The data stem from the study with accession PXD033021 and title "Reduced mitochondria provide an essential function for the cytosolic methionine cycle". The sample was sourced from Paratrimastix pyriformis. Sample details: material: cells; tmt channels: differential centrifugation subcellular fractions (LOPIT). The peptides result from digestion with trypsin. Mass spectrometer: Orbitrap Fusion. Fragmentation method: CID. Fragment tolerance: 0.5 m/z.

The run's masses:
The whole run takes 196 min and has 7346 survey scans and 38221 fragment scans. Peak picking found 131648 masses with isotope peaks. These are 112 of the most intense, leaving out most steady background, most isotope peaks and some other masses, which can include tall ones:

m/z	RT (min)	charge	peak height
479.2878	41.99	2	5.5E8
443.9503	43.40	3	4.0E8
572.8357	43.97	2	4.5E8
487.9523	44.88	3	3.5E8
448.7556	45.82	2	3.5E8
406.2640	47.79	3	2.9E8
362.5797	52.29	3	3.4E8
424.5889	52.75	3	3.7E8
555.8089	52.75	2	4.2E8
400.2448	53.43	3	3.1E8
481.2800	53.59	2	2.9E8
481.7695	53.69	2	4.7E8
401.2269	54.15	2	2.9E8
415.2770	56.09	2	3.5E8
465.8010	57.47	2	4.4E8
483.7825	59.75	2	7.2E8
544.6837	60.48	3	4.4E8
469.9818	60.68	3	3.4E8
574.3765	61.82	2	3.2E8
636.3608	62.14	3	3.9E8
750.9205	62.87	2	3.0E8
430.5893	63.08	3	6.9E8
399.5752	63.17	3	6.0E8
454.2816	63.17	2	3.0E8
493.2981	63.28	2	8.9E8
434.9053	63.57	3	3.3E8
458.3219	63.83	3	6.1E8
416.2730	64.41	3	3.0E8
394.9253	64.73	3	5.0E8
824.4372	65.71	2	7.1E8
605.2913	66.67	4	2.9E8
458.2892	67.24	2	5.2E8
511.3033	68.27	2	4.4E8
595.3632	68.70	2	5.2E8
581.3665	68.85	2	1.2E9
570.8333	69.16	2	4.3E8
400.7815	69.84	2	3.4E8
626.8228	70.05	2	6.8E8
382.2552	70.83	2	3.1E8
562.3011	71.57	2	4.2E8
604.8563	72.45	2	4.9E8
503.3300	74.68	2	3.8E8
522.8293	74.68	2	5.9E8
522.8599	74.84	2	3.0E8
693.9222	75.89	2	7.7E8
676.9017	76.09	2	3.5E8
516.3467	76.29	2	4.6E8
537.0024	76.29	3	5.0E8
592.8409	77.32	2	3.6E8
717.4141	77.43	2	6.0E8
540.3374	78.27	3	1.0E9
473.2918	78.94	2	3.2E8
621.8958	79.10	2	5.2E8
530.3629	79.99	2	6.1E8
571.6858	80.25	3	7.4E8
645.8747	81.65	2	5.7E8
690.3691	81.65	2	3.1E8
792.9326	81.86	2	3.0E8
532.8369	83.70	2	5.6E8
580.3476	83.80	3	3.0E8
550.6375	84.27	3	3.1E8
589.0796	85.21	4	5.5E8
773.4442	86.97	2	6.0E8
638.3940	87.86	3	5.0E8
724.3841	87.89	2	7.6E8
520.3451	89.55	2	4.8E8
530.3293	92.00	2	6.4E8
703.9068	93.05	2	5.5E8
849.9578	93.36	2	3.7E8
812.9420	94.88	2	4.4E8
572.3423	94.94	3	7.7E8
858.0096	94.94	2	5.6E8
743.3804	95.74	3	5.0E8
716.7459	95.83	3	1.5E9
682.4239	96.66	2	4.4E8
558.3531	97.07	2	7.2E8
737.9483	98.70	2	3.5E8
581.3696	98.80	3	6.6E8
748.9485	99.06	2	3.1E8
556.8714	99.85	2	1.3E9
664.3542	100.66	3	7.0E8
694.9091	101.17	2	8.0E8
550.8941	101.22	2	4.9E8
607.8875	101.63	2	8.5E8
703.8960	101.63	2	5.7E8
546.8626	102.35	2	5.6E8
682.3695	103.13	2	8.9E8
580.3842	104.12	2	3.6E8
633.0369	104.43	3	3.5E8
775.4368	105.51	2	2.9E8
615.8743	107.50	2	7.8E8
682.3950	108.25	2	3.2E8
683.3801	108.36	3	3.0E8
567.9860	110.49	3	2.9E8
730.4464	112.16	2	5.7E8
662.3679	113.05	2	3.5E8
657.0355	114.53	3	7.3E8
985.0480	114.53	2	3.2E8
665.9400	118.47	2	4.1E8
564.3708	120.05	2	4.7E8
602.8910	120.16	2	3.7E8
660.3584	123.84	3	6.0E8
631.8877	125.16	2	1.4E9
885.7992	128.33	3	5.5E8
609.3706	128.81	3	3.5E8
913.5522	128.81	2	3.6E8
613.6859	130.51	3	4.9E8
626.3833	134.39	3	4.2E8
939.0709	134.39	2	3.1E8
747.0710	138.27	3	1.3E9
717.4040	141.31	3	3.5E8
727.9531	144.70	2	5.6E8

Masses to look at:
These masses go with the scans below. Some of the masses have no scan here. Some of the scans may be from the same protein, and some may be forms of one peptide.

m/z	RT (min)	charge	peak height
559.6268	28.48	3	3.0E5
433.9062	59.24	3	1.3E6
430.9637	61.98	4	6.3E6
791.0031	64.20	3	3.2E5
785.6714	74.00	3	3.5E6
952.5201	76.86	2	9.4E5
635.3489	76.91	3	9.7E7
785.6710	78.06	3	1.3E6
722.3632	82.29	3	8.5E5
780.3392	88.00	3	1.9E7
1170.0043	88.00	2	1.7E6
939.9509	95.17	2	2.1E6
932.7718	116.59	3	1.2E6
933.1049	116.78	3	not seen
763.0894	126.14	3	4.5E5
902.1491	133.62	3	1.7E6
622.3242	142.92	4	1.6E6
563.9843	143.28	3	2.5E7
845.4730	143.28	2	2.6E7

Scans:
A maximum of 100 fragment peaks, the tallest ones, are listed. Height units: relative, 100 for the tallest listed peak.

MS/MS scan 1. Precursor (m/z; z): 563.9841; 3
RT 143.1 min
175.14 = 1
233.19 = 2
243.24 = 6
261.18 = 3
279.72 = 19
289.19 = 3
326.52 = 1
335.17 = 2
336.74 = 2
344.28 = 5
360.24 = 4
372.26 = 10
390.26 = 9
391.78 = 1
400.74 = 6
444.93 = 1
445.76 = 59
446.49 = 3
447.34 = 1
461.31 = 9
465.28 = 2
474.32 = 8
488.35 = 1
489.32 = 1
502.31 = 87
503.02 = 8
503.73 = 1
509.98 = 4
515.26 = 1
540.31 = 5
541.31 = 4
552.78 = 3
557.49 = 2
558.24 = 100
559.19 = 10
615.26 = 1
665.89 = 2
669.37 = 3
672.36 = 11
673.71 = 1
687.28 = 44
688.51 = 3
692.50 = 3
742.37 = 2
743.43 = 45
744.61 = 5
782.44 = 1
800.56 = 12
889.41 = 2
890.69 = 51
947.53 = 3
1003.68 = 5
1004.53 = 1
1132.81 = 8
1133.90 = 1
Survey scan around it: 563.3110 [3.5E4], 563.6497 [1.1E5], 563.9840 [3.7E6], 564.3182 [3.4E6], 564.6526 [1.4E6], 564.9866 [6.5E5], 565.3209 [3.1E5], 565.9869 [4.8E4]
Peak identities: [(289.19, "y2"), (360.24, "y3"), (461.31, "y4"), (279.72, "y5++"), (687.28, "y6"), (344.28, "y6++"), (800.56, "y7"), (400.74, "y7++"), (947.53, "y8"), (474.32, "y8++"), (509.98, "y9++"), (672.36, "b4"), (743.43, "b5"), (372.26, "b5++"), (890.69, "b6"), (445.76, "b6++"), (1003.68, "b7"), (502.31, "b7++"), (1132.81, "b8"), (540.31, "y5-H2O"), (669.37, "y6-H2O"), (692.50, "b11-H2O++"), (744.61, "b5 M+1"), (1004.53, "b7 M+1"), (1133.90, "b8 M+1")]
Sequence: (+229.16)-DTLLAFLEPTANR - 0.99

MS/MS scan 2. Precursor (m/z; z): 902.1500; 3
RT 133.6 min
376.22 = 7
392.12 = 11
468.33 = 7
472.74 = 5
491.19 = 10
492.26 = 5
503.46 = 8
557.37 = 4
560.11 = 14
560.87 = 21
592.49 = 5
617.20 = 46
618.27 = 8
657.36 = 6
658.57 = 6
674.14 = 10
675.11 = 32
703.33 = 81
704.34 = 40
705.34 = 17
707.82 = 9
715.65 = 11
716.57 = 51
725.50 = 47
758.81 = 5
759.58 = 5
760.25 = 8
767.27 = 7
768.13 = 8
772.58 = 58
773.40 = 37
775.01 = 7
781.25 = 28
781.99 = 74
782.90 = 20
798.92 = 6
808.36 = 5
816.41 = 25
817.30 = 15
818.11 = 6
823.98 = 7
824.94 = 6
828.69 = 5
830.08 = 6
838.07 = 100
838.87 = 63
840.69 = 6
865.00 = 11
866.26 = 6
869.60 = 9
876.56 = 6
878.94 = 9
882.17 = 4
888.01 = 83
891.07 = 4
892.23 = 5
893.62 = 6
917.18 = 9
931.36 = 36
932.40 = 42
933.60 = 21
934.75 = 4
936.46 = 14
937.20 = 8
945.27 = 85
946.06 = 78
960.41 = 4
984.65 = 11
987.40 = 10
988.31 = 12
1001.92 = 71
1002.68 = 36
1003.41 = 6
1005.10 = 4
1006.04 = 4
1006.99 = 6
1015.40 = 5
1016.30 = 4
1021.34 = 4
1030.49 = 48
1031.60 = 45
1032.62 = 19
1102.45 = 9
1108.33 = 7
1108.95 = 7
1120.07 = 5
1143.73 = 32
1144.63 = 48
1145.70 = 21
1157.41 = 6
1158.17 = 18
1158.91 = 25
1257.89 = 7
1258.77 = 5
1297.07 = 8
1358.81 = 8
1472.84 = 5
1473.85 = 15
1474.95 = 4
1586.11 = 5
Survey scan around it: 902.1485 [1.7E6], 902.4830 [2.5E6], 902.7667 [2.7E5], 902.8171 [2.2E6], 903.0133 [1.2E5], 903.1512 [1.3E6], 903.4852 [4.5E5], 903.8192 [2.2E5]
Peak identities: [(392.12, "y3"), (491.19, "y4"), (703.33, "y6"), (816.41, "y7"), (931.36, "y8"), (1030.49, "y9"), (1143.73, "y10"), (1472.84, "y13"), (592.49, "b4"), (503.46, "b8++"), (617.20, "b10++"), (781.25, "b13++"), (838.07, "b14++"), (888.01, "b15++"), (945.27, "b16++"), (1001.92, "b17++"), (772.58, "b13-H2O++"), (704.34, "y6 M+1"), (817.30, "y7 M+1")]
Sequence: (+229.16)-APGHTQLANIDTLIVDLPDVGC(+57.02)R - 0.99

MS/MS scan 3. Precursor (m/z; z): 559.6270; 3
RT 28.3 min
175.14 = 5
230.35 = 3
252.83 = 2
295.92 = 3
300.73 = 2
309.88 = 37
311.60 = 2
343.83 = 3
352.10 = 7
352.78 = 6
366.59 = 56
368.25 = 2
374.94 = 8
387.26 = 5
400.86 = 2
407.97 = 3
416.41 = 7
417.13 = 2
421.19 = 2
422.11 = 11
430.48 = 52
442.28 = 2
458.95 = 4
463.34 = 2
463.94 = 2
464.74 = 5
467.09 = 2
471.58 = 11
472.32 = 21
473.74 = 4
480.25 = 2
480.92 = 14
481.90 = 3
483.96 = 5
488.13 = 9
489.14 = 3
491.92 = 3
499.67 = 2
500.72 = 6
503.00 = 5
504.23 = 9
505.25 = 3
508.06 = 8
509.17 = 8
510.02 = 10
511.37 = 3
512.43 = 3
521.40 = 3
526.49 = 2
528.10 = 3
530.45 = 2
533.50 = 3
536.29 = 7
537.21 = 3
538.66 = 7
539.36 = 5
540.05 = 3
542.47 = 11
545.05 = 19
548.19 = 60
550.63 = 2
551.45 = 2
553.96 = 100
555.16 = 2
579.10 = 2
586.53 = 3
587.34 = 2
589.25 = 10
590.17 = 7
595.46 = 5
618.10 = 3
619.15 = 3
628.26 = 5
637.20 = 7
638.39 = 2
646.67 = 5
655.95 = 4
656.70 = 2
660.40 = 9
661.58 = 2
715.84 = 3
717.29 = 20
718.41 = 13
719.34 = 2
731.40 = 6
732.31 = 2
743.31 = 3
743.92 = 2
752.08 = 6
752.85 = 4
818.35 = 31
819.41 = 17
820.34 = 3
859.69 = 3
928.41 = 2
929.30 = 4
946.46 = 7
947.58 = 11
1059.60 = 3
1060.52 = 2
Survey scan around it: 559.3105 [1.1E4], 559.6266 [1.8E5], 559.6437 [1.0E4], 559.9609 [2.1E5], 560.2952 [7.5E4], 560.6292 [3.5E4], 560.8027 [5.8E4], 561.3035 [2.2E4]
Peak identities: [(175.14, "y1"), (488.13, "y4"), (589.25, "y5"), (660.40, "y6"), (717.29, "y7"), (818.35, "y8"), (946.46, "y9"), (473.74, "y9++"), (504.23, "b2"), (309.88, "b3++"), (731.40, "b4"), (366.59, "b4++"), (430.48, "b5++"), (480.92, "b6++"), (545.05, "b8++"), (553.96, "prec-H2O+++"), (489.14, "y4 M+1"), (505.25, "b2 M+1"), (661.58, "y6 M+1"), (732.31, "b4 M+1"), (819.41, "y8 M+1")]
Sequence: (+229.16)-HHNLQTGATTPDR - 0.99

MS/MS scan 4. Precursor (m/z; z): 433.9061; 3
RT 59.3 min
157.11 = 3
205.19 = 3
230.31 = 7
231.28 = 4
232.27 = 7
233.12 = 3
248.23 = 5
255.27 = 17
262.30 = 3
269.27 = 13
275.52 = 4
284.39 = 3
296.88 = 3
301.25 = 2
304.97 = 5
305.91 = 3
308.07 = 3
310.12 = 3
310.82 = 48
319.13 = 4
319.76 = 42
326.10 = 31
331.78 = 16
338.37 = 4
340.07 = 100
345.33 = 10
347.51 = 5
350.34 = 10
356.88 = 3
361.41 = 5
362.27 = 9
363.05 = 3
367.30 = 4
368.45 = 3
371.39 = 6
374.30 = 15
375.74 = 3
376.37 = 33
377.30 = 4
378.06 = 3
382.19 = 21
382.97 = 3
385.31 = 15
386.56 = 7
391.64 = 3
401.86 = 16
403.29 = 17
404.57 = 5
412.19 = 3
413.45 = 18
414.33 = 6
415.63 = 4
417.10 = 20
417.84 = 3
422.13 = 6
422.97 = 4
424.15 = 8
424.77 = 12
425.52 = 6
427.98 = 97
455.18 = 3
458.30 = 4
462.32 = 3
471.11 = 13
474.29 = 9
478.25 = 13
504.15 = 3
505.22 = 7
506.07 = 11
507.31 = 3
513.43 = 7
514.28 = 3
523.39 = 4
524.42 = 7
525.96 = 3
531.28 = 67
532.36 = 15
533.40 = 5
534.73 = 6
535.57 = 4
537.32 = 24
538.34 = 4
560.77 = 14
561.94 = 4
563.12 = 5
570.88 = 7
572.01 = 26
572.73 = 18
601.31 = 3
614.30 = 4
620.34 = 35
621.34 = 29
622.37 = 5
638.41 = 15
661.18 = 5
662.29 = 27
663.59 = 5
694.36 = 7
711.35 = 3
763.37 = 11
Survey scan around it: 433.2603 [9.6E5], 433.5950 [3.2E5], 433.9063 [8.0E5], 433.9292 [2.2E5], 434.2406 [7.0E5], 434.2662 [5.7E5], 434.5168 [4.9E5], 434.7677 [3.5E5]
Peak identities: [(345.33, "y3"), (474.29, "y4"), (531.28, "y5"), (662.29, "y6"), (331.78, "y6++"), (763.37, "y7"), (382.19, "y7++"), (367.30, "b1"), (424.15, "b2"), (537.32, "b3"), (269.27, "b3++"), (638.41, "b4"), (319.76, "b4++"), (385.31, "b5++"), (478.25, "b7++"), (620.34, "b4-H2O"), (376.37, "b5-H2O++"), (427.98, "prec-H2O+++"), (532.36, "y5 M+1"), (538.34, "b3 M+1")]
Sequence: (+229.16)-HGLTMGELGR - 0.99

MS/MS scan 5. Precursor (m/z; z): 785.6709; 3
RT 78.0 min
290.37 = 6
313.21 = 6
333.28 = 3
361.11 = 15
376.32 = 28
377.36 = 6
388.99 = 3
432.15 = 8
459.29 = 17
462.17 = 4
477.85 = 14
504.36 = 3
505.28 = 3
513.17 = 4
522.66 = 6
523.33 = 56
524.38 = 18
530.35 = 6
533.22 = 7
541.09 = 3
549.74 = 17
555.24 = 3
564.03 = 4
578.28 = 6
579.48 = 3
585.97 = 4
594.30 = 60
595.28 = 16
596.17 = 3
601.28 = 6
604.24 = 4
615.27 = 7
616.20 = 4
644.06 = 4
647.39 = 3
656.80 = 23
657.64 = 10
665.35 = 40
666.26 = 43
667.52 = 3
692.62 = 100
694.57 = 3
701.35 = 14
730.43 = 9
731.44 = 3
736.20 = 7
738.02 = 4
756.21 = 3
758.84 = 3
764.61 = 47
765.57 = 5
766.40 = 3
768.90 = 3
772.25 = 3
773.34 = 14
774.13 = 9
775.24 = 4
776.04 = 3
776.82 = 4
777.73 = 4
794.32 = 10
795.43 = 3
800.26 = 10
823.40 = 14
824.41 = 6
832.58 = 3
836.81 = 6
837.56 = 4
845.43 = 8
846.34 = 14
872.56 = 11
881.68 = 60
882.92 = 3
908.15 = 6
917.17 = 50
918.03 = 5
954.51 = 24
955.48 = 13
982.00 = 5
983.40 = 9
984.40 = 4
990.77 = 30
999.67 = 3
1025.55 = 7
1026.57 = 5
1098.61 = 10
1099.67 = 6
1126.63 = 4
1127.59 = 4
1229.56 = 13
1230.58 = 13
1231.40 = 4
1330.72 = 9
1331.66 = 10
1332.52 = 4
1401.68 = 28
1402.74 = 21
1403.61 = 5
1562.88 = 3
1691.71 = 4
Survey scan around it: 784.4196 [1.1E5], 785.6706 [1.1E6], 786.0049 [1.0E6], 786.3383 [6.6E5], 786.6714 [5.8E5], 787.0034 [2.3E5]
Peak identities: [(376.32, "y1"), (523.33, "y2"), (594.30, "y3"), (665.35, "y4"), (333.28, "y4++"), (794.32, "y5"), (954.51, "y6"), (477.85, "y6++"), (1025.55, "y7"), (1126.63, "y8"), (564.03, "y8++"), (832.58, "y12++"), (578.28, "b3"), (823.40, "b5"), (983.40, "b6"), (549.74, "b7++"), (1229.56, "b8"), (615.27, "b8++"), (1401.68, "b10"), (701.35, "b10++"), (881.68, "b13++"), (917.17, "b14++"), (990.77, "b15++"), (647.39, "y4-H2O"), (656.80, "b9-H2O++"), (692.62, "b10-H2O++"), (836.81, "b12-H2O++"), (872.56, "b13-H2O++"), (377.36, "y1 M+1"), (524.38, "y2 M+1"), (595.28, "y3 M+1"), (824.41, "b5 M+1"), (984.40, "b6 M+1"), (1026.57, "y7 M+1"), (1402.74, "b10 M+1")]
Sequence: (+229.16)-STC(+57.02)NMC(+57.02)DMTAC(+57.02)EAAM(+15.99)K(+229.16) - 0.99

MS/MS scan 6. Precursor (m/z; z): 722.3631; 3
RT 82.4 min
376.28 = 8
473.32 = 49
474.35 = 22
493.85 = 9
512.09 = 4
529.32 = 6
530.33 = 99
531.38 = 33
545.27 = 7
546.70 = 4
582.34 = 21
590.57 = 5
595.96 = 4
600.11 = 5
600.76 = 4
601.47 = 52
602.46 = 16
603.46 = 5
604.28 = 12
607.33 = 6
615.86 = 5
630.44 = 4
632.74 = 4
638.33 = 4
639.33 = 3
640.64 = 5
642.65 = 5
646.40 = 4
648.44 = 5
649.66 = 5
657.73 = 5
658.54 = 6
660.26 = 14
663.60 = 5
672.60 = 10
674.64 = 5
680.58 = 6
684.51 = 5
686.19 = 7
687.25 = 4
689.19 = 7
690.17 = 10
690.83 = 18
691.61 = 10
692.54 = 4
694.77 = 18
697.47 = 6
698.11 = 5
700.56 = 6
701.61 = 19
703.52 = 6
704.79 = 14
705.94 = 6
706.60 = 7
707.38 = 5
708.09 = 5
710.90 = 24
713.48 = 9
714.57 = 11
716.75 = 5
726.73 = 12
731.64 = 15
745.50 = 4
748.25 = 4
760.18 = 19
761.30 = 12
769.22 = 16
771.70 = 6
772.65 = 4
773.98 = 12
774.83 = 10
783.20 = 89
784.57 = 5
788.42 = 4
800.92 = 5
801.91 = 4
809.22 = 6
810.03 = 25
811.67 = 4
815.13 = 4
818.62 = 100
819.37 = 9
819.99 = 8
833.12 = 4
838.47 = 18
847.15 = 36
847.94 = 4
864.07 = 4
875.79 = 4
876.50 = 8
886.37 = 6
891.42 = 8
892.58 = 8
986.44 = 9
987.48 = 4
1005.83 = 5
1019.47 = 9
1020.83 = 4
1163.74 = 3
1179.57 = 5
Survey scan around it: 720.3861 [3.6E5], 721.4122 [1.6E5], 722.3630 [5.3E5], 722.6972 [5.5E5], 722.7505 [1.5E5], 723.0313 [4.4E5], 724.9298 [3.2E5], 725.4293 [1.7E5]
Peak identities: [(376.28, "y1"), (473.32, "y2"), (530.33, "y3"), (601.47, "y4"), (714.57, "y5"), (986.44, "y8"), (493.85, "y8++"), (545.27, "b3"), (660.26, "b4"), (891.42, "b6"), (1019.47, "b7"), (1179.57, "b8"), (726.73, "b11++"), (783.20, "b12++"), (818.62, "b13++"), (847.15, "b14++"), (713.48, "b5-H2O"), (773.98, "b12-H2O++"), (531.38, "y3 M+1"), (602.46, "y4 M+1"), (987.48, "y8 M+1")]
Sequence: (+229.16)-SDLDAC(+57.02)QC(+57.02)TNGLAGPK(+229.16) - 0.99

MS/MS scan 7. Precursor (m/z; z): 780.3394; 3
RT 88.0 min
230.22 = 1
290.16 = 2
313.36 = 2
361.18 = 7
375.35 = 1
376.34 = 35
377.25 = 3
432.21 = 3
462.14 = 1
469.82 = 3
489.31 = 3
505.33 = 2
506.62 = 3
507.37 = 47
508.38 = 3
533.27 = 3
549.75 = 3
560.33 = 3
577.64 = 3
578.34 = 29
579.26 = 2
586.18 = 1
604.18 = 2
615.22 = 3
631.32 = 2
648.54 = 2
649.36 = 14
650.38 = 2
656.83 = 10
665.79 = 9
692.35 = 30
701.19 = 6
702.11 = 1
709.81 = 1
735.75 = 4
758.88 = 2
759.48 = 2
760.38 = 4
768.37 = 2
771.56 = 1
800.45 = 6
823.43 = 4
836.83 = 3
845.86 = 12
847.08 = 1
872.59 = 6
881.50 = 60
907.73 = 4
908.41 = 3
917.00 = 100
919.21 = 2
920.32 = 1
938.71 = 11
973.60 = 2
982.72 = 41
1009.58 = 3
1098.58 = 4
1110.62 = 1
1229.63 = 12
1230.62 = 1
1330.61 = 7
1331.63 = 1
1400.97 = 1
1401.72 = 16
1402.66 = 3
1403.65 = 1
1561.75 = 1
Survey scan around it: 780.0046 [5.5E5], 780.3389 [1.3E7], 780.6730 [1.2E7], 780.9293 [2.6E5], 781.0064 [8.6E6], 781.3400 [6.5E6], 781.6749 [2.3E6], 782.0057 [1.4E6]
Relative to scan 5, the neutral mass is about 15.99 Da lighter. The peaks in common include scan 5's b5, b8, b8++, b10, b14++ and y1. Moved by the same mass, divided by the ion's charge: scan 5's b15++ to 982.72, y2 to 507.37, y4 to 649.36, y6 to 938.71, y6++ to 469.82.
Peak identities: [(376.34, "y1"), (507.37, "y2"), (649.36, "y4"), (938.71, "y6"), (469.82, "y6++"), (1009.58, "y7"), (1110.62, "y8"), (692.35, "b4"), (823.43, "b5"), (1098.58, "b7"), (1229.63, "b8"), (615.22, "b8++"), (1330.61, "b9"), (665.79, "b9++"), (1401.72, "b10"), (845.86, "b12++"), (917.00, "b14++"), (982.72, "b15++"), (489.31, "y2-H2O"), (760.38, "y5-H2O"), (656.83, "b9-H2O++"), (836.83, "b12-H2O++"), (578.34, "y3 or b3"), (881.50, "y13++ or b13++"), (377.25, "y1 M+1"), (508.38, "y2 M+1"), (650.38, "y4 M+1"), (1230.62, "b8 M+1"), (1331.63, "b9 M+1"), (1402.66, "b10 M+1")]
Sequence: (+229.16)-STC(+57.02)NMC(+57.02)DMTAC(+57.02)EAAMK(+229.16) - 0.99

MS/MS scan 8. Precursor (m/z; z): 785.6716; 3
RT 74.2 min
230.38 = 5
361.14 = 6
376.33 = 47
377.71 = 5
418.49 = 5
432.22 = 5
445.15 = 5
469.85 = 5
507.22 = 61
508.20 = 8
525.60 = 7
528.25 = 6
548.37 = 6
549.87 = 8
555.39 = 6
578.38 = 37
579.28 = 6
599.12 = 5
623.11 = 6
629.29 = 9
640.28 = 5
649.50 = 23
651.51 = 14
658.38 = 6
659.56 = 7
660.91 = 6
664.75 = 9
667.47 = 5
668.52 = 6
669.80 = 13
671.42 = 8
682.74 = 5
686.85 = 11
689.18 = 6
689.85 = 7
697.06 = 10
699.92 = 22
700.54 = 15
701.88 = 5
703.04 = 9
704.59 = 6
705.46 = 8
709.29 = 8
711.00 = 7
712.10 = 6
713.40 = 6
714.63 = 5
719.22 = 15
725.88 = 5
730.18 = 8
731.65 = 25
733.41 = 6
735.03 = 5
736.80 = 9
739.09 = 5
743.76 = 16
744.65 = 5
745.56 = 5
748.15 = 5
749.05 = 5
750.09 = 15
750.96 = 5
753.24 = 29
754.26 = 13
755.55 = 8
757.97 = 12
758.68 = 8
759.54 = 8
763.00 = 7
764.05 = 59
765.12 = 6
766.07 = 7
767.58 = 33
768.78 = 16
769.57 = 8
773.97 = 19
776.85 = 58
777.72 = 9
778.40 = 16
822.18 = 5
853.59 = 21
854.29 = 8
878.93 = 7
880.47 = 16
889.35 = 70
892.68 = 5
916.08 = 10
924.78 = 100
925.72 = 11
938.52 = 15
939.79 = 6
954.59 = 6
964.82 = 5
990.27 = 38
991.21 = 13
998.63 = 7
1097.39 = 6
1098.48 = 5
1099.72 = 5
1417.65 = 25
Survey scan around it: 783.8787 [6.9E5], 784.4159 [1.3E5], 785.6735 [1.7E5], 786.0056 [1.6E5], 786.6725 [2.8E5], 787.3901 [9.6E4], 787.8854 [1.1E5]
Relative to scan 7, the neutral mass is about 16.00 Da heavier. The peaks in common include scan 7's y1, y2, y4 and y6. Moved by the same mass, divided by the ion's charge: that scan's b10 to 1417.65, b12++ to 854.29, b14++ to 924.78, b15++ to 990.27.
Peak identities: [(376.33, "y1"), (507.22, "y2"), (649.50, "y4"), (778.40, "y5"), (938.52, "y6"), (629.29, "y9++"), (686.85, "y10++"), (418.49, "b2"), (549.87, "b7++"), (1417.65, "b10"), (709.29, "b10++"), (854.29, "b12++"), (924.78, "b14++"), (990.27, "b15++"), (757.97, "y11-H2O++"), (664.75, "b9-H2O++"), (700.54, "b10-H2O++"), (916.08, "b14-H2O++"), (578.38, "y3 or b3"), (880.47, "b13-H2O++ or y13-H2O++"), (889.35, "b13++ or y13++"), (508.20, "y2 M+1")]
Sequence: (+229.16)-STC(+57.02)NMC(+57.02)DM(+15.99)TAC(+57.02)EAAMK(+229.16) - 0.90; else (+229.16)-STC(+57.02)NM(+15.99)C(+57.02)DMTAC(+57.02)EAAMK(+229.16) - 0.05
Positional isomers that this scan does not fully resolve.

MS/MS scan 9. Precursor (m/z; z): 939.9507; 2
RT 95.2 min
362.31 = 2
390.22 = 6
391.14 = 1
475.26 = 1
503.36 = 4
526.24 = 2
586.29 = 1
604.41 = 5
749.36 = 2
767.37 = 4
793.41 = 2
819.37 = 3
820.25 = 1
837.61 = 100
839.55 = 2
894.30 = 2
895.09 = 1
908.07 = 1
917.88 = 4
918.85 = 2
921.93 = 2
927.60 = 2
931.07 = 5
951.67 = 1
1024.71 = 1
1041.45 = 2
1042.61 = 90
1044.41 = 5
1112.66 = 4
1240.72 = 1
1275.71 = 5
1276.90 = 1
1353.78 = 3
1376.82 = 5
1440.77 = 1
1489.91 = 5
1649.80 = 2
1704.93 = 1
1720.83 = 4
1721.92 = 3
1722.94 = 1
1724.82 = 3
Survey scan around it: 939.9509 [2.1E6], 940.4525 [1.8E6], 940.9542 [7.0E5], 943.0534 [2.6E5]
Peak identities: [(837.61, "y7"), (1112.66, "y9"), (1275.71, "y10"), (1376.82, "y11"), (1489.91, "y12"), (390.22, "b1"), (503.36, "b2"), (604.41, "b3"), (767.37, "b4"), (927.60, "b5"), (1042.61, "b6"), (1240.72, "b8"), (1353.78, "b9"), (1440.77, "b10"), (1704.93, "b12"), (749.36, "b4-H2O"), (362.31, "a1"), (931.07, "prec-H2O++"), (391.14, "b1 M+1"), (1276.90, "y10 M+1")]
Sequence: (+229.16)-C(+57.02)LTYC(+57.02)DPTLSTYR - 0.99

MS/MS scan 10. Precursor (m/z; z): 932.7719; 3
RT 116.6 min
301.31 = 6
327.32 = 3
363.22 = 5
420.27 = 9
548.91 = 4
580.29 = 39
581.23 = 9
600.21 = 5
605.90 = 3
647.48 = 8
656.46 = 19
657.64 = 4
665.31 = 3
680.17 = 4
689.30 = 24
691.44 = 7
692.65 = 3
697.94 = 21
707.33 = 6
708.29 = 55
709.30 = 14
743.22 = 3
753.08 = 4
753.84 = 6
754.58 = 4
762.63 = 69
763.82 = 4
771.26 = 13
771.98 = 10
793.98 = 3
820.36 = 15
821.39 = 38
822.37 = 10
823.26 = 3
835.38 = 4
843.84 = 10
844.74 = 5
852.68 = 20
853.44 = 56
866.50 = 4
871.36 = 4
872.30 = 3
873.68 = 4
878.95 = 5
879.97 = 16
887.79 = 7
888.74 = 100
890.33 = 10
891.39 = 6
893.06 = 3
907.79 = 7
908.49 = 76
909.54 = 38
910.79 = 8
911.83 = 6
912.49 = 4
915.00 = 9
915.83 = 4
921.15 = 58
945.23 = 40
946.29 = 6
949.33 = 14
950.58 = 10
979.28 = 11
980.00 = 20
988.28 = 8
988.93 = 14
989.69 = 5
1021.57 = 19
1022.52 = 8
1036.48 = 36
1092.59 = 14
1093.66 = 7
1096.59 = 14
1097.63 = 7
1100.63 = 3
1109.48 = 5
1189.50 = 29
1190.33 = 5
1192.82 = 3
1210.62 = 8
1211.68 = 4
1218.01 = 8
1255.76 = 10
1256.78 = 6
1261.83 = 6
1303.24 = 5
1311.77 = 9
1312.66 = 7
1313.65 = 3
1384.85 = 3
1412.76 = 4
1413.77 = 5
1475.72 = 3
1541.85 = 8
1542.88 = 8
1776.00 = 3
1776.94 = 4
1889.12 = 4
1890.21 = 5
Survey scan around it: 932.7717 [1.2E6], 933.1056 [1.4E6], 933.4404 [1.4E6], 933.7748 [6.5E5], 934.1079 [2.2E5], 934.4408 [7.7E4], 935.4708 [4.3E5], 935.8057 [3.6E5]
Peak identities: [(363.22, "y3"), (420.27, "y4"), (580.29, "y5"), (708.29, "y6"), (821.39, "y7"), (908.49, "y8"), (1021.57, "y9"), (1092.59, "y10"), (1255.76, "y11"), (793.98, "y14++"), (301.31, "b1"), (600.21, "b4"), (820.36, "b6"), (1096.59, "b8"), (1210.62, "b9"), (656.46, "b10++"), (1412.76, "b11"), (1541.85, "b12"), (771.26, "b12++"), (852.68, "b13++"), (888.74, "b14++"), (945.23, "b15++"), (1189.50, "b19++"), (697.94, "b11-H2O++"), (762.63, "b12-H2O++"), (843.84, "b13-H2O++"), (988.93, "y17++ or b16++"), (1036.48, "b17-H2O++ or b17-NH3++"), (1311.77, "b22++ or b10"), (581.23, "y5 M+1"), (709.30, "y6 M+1"), (822.37, "y7 M+1"), (909.54, "y8 M+1"), (1022.52, "y9 M+1"), (1093.66, "y10 M+1"), (1097.63, "b8 M+1"), (1211.68, "b9 M+1"), (1256.78, "y11 M+1"), (1542.88, "b12 M+1")]
Sequence: (+229.16)-APSDGYEFNTTEYAISLQC(+57.02)GSTR - 0.99

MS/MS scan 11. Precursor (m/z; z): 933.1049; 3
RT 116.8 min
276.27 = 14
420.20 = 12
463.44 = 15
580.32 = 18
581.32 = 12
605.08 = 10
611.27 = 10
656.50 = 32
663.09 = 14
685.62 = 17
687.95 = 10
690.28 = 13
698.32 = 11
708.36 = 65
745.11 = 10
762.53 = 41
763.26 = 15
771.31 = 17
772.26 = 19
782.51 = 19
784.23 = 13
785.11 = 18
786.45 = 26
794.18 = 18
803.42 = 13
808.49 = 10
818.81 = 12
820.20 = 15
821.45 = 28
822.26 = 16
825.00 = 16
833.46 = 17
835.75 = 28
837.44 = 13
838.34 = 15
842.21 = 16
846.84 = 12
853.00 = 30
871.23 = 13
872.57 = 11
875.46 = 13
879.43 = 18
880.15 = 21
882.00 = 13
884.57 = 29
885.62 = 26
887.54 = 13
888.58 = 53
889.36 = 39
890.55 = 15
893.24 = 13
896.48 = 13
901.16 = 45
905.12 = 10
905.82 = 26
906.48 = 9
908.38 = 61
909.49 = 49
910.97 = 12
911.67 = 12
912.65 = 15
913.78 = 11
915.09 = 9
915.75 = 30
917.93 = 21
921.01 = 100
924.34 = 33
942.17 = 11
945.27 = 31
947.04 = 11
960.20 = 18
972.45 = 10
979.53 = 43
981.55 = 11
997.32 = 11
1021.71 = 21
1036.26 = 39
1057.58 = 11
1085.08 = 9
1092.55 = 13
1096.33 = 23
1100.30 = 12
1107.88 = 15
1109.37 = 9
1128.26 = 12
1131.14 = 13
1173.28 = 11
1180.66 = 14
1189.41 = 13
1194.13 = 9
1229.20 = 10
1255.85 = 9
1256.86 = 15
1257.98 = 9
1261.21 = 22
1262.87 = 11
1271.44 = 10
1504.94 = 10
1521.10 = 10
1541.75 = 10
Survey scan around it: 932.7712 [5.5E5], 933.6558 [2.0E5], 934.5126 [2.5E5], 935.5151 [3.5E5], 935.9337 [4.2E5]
Peak identities: [(276.27, "y2"), (420.20, "y4"), (580.32, "y5"), (708.36, "y6"), (821.45, "y7"), (908.38, "y8"), (1021.71, "y9"), (1092.55, "y10"), (794.18, "y14++"), (924.34, "y16++"), (656.50, "b10++"), (1541.75, "b12"), (771.31, "b12++"), (853.00, "b13++"), (888.58, "b14++"), (945.27, "b15++"), (1109.37, "b18++"), (1189.41, "b19++"), (1261.21, "b21++"), (762.53, "b12-H2O++"), (979.53, "b16-H2O++"), (1036.26, "b17-H2O++"), (822.26, "y7 M+1")]
Sequence: (+229.16)-APSDGYEFNTTEYAISLQC(+57.02)GSTR as its M+1 isotope - 0.99

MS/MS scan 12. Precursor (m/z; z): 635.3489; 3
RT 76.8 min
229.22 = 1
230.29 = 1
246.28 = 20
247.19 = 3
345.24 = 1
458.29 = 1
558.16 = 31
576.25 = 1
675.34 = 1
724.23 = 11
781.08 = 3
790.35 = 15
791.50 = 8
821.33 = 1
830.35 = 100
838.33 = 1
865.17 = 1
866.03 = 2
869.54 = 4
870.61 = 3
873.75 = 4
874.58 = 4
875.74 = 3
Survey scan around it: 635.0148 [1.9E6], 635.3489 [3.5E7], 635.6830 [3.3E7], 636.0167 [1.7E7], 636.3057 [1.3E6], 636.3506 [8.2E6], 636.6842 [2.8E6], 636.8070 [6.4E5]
Peak identities: [(246.28, "y2"), (458.29, "y4"), (558.16, "y8++"), (345.24, "b1"), (576.25, "b3"), (675.34, "b4"), (790.35, "b5"), (724.23, "b9++"), (830.35, "b11++"), (791.50, "b5 M+1")]
Sequence: (+229.16)-DC(+57.02)AVDVSIK(+229.16)PDAR - 0.99

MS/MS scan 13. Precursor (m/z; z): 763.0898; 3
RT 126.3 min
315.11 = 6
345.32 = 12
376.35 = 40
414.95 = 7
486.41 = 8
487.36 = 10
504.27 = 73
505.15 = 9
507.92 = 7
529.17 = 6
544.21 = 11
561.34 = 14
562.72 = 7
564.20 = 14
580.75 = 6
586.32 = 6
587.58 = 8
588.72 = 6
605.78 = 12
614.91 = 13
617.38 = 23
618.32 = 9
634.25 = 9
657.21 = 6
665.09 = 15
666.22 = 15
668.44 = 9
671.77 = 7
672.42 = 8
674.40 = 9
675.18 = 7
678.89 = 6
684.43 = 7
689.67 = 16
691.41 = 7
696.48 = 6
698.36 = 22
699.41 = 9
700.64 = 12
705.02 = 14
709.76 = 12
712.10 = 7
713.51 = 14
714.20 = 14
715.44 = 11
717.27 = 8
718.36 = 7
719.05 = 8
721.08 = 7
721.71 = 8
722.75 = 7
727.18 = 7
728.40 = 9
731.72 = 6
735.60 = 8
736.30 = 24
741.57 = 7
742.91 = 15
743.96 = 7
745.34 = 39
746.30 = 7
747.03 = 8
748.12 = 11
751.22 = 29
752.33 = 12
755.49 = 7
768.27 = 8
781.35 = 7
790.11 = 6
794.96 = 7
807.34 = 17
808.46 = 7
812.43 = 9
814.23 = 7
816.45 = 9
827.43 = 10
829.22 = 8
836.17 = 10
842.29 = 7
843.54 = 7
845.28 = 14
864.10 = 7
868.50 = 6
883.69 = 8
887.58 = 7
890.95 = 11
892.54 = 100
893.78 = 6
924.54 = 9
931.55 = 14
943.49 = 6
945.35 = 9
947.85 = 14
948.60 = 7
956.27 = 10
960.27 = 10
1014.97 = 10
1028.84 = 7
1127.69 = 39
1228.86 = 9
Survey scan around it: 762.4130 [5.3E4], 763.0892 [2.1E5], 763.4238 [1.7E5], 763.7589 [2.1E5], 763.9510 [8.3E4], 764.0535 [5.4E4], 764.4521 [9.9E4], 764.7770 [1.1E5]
Peak identities: [(376.35, "y1"), (504.27, "y2"), (617.38, "y3"), (745.34, "y4"), (816.45, "y5"), (931.55, "y6"), (943.49, "b6"), (1127.69, "b8"), (564.20, "b8++"), (614.91, "b9++"), (678.89, "b10++"), (736.30, "b11++"), (836.17, "b13++"), (892.54, "b14++"), (486.41, "y2-H2O"), (728.40, "y4-NH3"), (698.36, "b4-NH3"), (505.15, "y2 M+1"), (618.32, "y3 M+1"), (699.41, "b4-NH3 M+1"), (746.30, "y4 M+1")]
Sequence: (+229.16)-IDEQIDAITQDAQLQK(+229.16) - 0.99

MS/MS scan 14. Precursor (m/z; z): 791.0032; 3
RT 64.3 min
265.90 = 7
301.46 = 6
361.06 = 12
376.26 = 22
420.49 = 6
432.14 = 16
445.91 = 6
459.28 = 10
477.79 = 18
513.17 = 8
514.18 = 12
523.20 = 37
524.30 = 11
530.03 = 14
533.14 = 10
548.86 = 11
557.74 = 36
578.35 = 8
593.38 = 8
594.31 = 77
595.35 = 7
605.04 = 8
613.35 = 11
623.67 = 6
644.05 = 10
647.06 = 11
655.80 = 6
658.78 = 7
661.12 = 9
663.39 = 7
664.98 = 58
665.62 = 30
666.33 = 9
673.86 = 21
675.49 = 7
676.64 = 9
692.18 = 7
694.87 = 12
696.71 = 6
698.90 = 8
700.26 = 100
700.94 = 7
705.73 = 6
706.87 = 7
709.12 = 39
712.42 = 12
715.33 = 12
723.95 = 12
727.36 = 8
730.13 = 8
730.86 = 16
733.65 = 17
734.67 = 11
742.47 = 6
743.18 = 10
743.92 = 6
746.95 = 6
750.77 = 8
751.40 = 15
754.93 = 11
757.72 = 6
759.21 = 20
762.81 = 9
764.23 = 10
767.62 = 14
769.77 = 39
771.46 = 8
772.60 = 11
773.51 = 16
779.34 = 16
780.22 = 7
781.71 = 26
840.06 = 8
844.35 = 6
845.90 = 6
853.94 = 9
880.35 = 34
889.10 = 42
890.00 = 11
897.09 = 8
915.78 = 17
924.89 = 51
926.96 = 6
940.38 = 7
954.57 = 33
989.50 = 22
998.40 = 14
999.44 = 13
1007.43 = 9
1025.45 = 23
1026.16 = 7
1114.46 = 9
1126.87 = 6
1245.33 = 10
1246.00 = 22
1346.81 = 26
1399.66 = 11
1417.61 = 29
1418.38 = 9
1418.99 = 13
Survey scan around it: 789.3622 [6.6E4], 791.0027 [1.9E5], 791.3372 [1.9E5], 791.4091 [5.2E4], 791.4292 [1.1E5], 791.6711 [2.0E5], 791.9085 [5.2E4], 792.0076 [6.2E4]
Relative to scan 8, this peptide measures about 15.99 Da heavier. The peaks in common include that scan's b10, b10++, b12++, b14++ and y1. Moved by the same mass, divided by the ion's charge: scan 8's b7++ to 557.74, b15++ to 998.40, y2 to 523.20, y6 to 954.57.
Peak identities: [(376.26, "y1"), (523.20, "y2"), (594.31, "y3"), (954.57, "y6"), (477.79, "y6++"), (1025.45, "y7"), (578.35, "b3"), (692.18, "b4"), (1114.46, "b7"), (557.74, "b7++"), (1245.33, "b8"), (673.86, "b9++"), (1417.61, "b10"), (709.12, "b10++"), (853.94, "b12++"), (924.89, "b14++"), (998.40, "b15++"), (1007.43, "y7-H2O"), (664.98, "b9-H2O++"), (700.26, "b10-H2O++"), (880.35, "b13-H2O++"), (989.50, "b15-H2O++"), (524.30, "y2 M+1"), (595.35, "y3 M+1")]
Sequence: (+229.16)-STC(+57.02)NM(+15.99)C(+57.02)DMTAC(+57.02)EAAM(+15.99)K(+229.16) - 0.98

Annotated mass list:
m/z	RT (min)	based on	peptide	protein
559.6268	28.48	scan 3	(+229.16)-HHNLQTGATTPDR	SSS sodium solute transporter (A0ABQ8UI54)
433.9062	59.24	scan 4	(+229.16)-HGLTMGELGR	SSS sodium solute transporter (A0ABQ8UI54)
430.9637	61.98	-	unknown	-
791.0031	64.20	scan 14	(+229.16)-STC(+57.02)NM(+15.99)C(+57.02)DMTAC(+57.02)EAAM(+15.99)K(+229.16)	Tenascin (A0ABQ8UT77)
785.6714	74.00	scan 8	(+229.16)-STC(+57.02)NMC(+57.02)DM(+15.99)TAC(+57.02)EAAMK(+229.16) (site uncertain)	Tenascin (A0ABQ8UT77)
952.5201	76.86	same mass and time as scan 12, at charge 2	(+229.16)-DC(+57.02)AVDVSIK(+229.16)PDAR	Tenascin (A0ABQ8UT77)
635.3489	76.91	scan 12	(+229.16)-DC(+57.02)AVDVSIK(+229.16)PDAR	Tenascin (A0ABQ8UT77)
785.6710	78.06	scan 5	(+229.16)-STC(+57.02)NMC(+57.02)DMTAC(+57.02)EAAM(+15.99)K(+229.16)	Tenascin (A0ABQ8UT77)
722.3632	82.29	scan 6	(+229.16)-SDLDAC(+57.02)QC(+57.02)TNGLAGPK(+229.16)	Tenascin (A0ABQ8UT77)
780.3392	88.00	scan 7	(+229.16)-STC(+57.02)NMC(+57.02)DMTAC(+57.02)EAAMK(+229.16)	Tenascin (A0ABQ8UT77)
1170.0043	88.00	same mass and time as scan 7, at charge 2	(+229.16)-STC(+57.02)NMC(+57.02)DMTAC(+57.02)EAAMK(+229.16)	Tenascin (A0ABQ8UT77)
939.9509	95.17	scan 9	(+229.16)-C(+57.02)LTYC(+57.02)DPTLSTYR	Tenascin (A0ABQ8UT77)
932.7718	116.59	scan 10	(+229.16)-APSDGYEFNTTEYAISLQC(+57.02)GSTR	SSS sodium solute transporter (A0ABQ8UI54)
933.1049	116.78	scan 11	(+229.16)-APSDGYEFNTTEYAISLQC(+57.02)GSTR as its M+1 isotope	SSS sodium solute transporter (A0ABQ8UI54)
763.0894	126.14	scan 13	(+229.16)-IDEQIDAITQDAQLQK(+229.16)	Conserved oligomeric Golgi complex subunit 4 (A0ABQ8UP54)
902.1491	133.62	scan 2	(+229.16)-APGHTQLANIDTLIVDLPDVGC(+57.02)R	SSS sodium solute transporter (A0ABQ8UI54)
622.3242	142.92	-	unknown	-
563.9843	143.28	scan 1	(+229.16)-DTLLAFLEPTANR	Tenascin (A0ABQ8UT77)
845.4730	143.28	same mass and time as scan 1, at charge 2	(+229.16)-DTLLAFLEPTANR	Tenascin (A0ABQ8UT77)

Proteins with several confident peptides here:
- Scans 1, 5, 6, 7, 8, 9, 12 and 14: 5 peptides of Tenascin (PAPYR_951, A0ABQ8UT77). These scans cover residues 2927-2939, 3018-3033, 3073-3085 and 3427-3455 of its 3574 residues.
- Scans 2, 3, 4, 10 and 11: 4 peptides of SSS sodium solute transporter (PAPYR_6955, A0ABQ8UI54). These scans cover residues 117-139, 213-222, 380-392 and 399-421 of its 459 residues.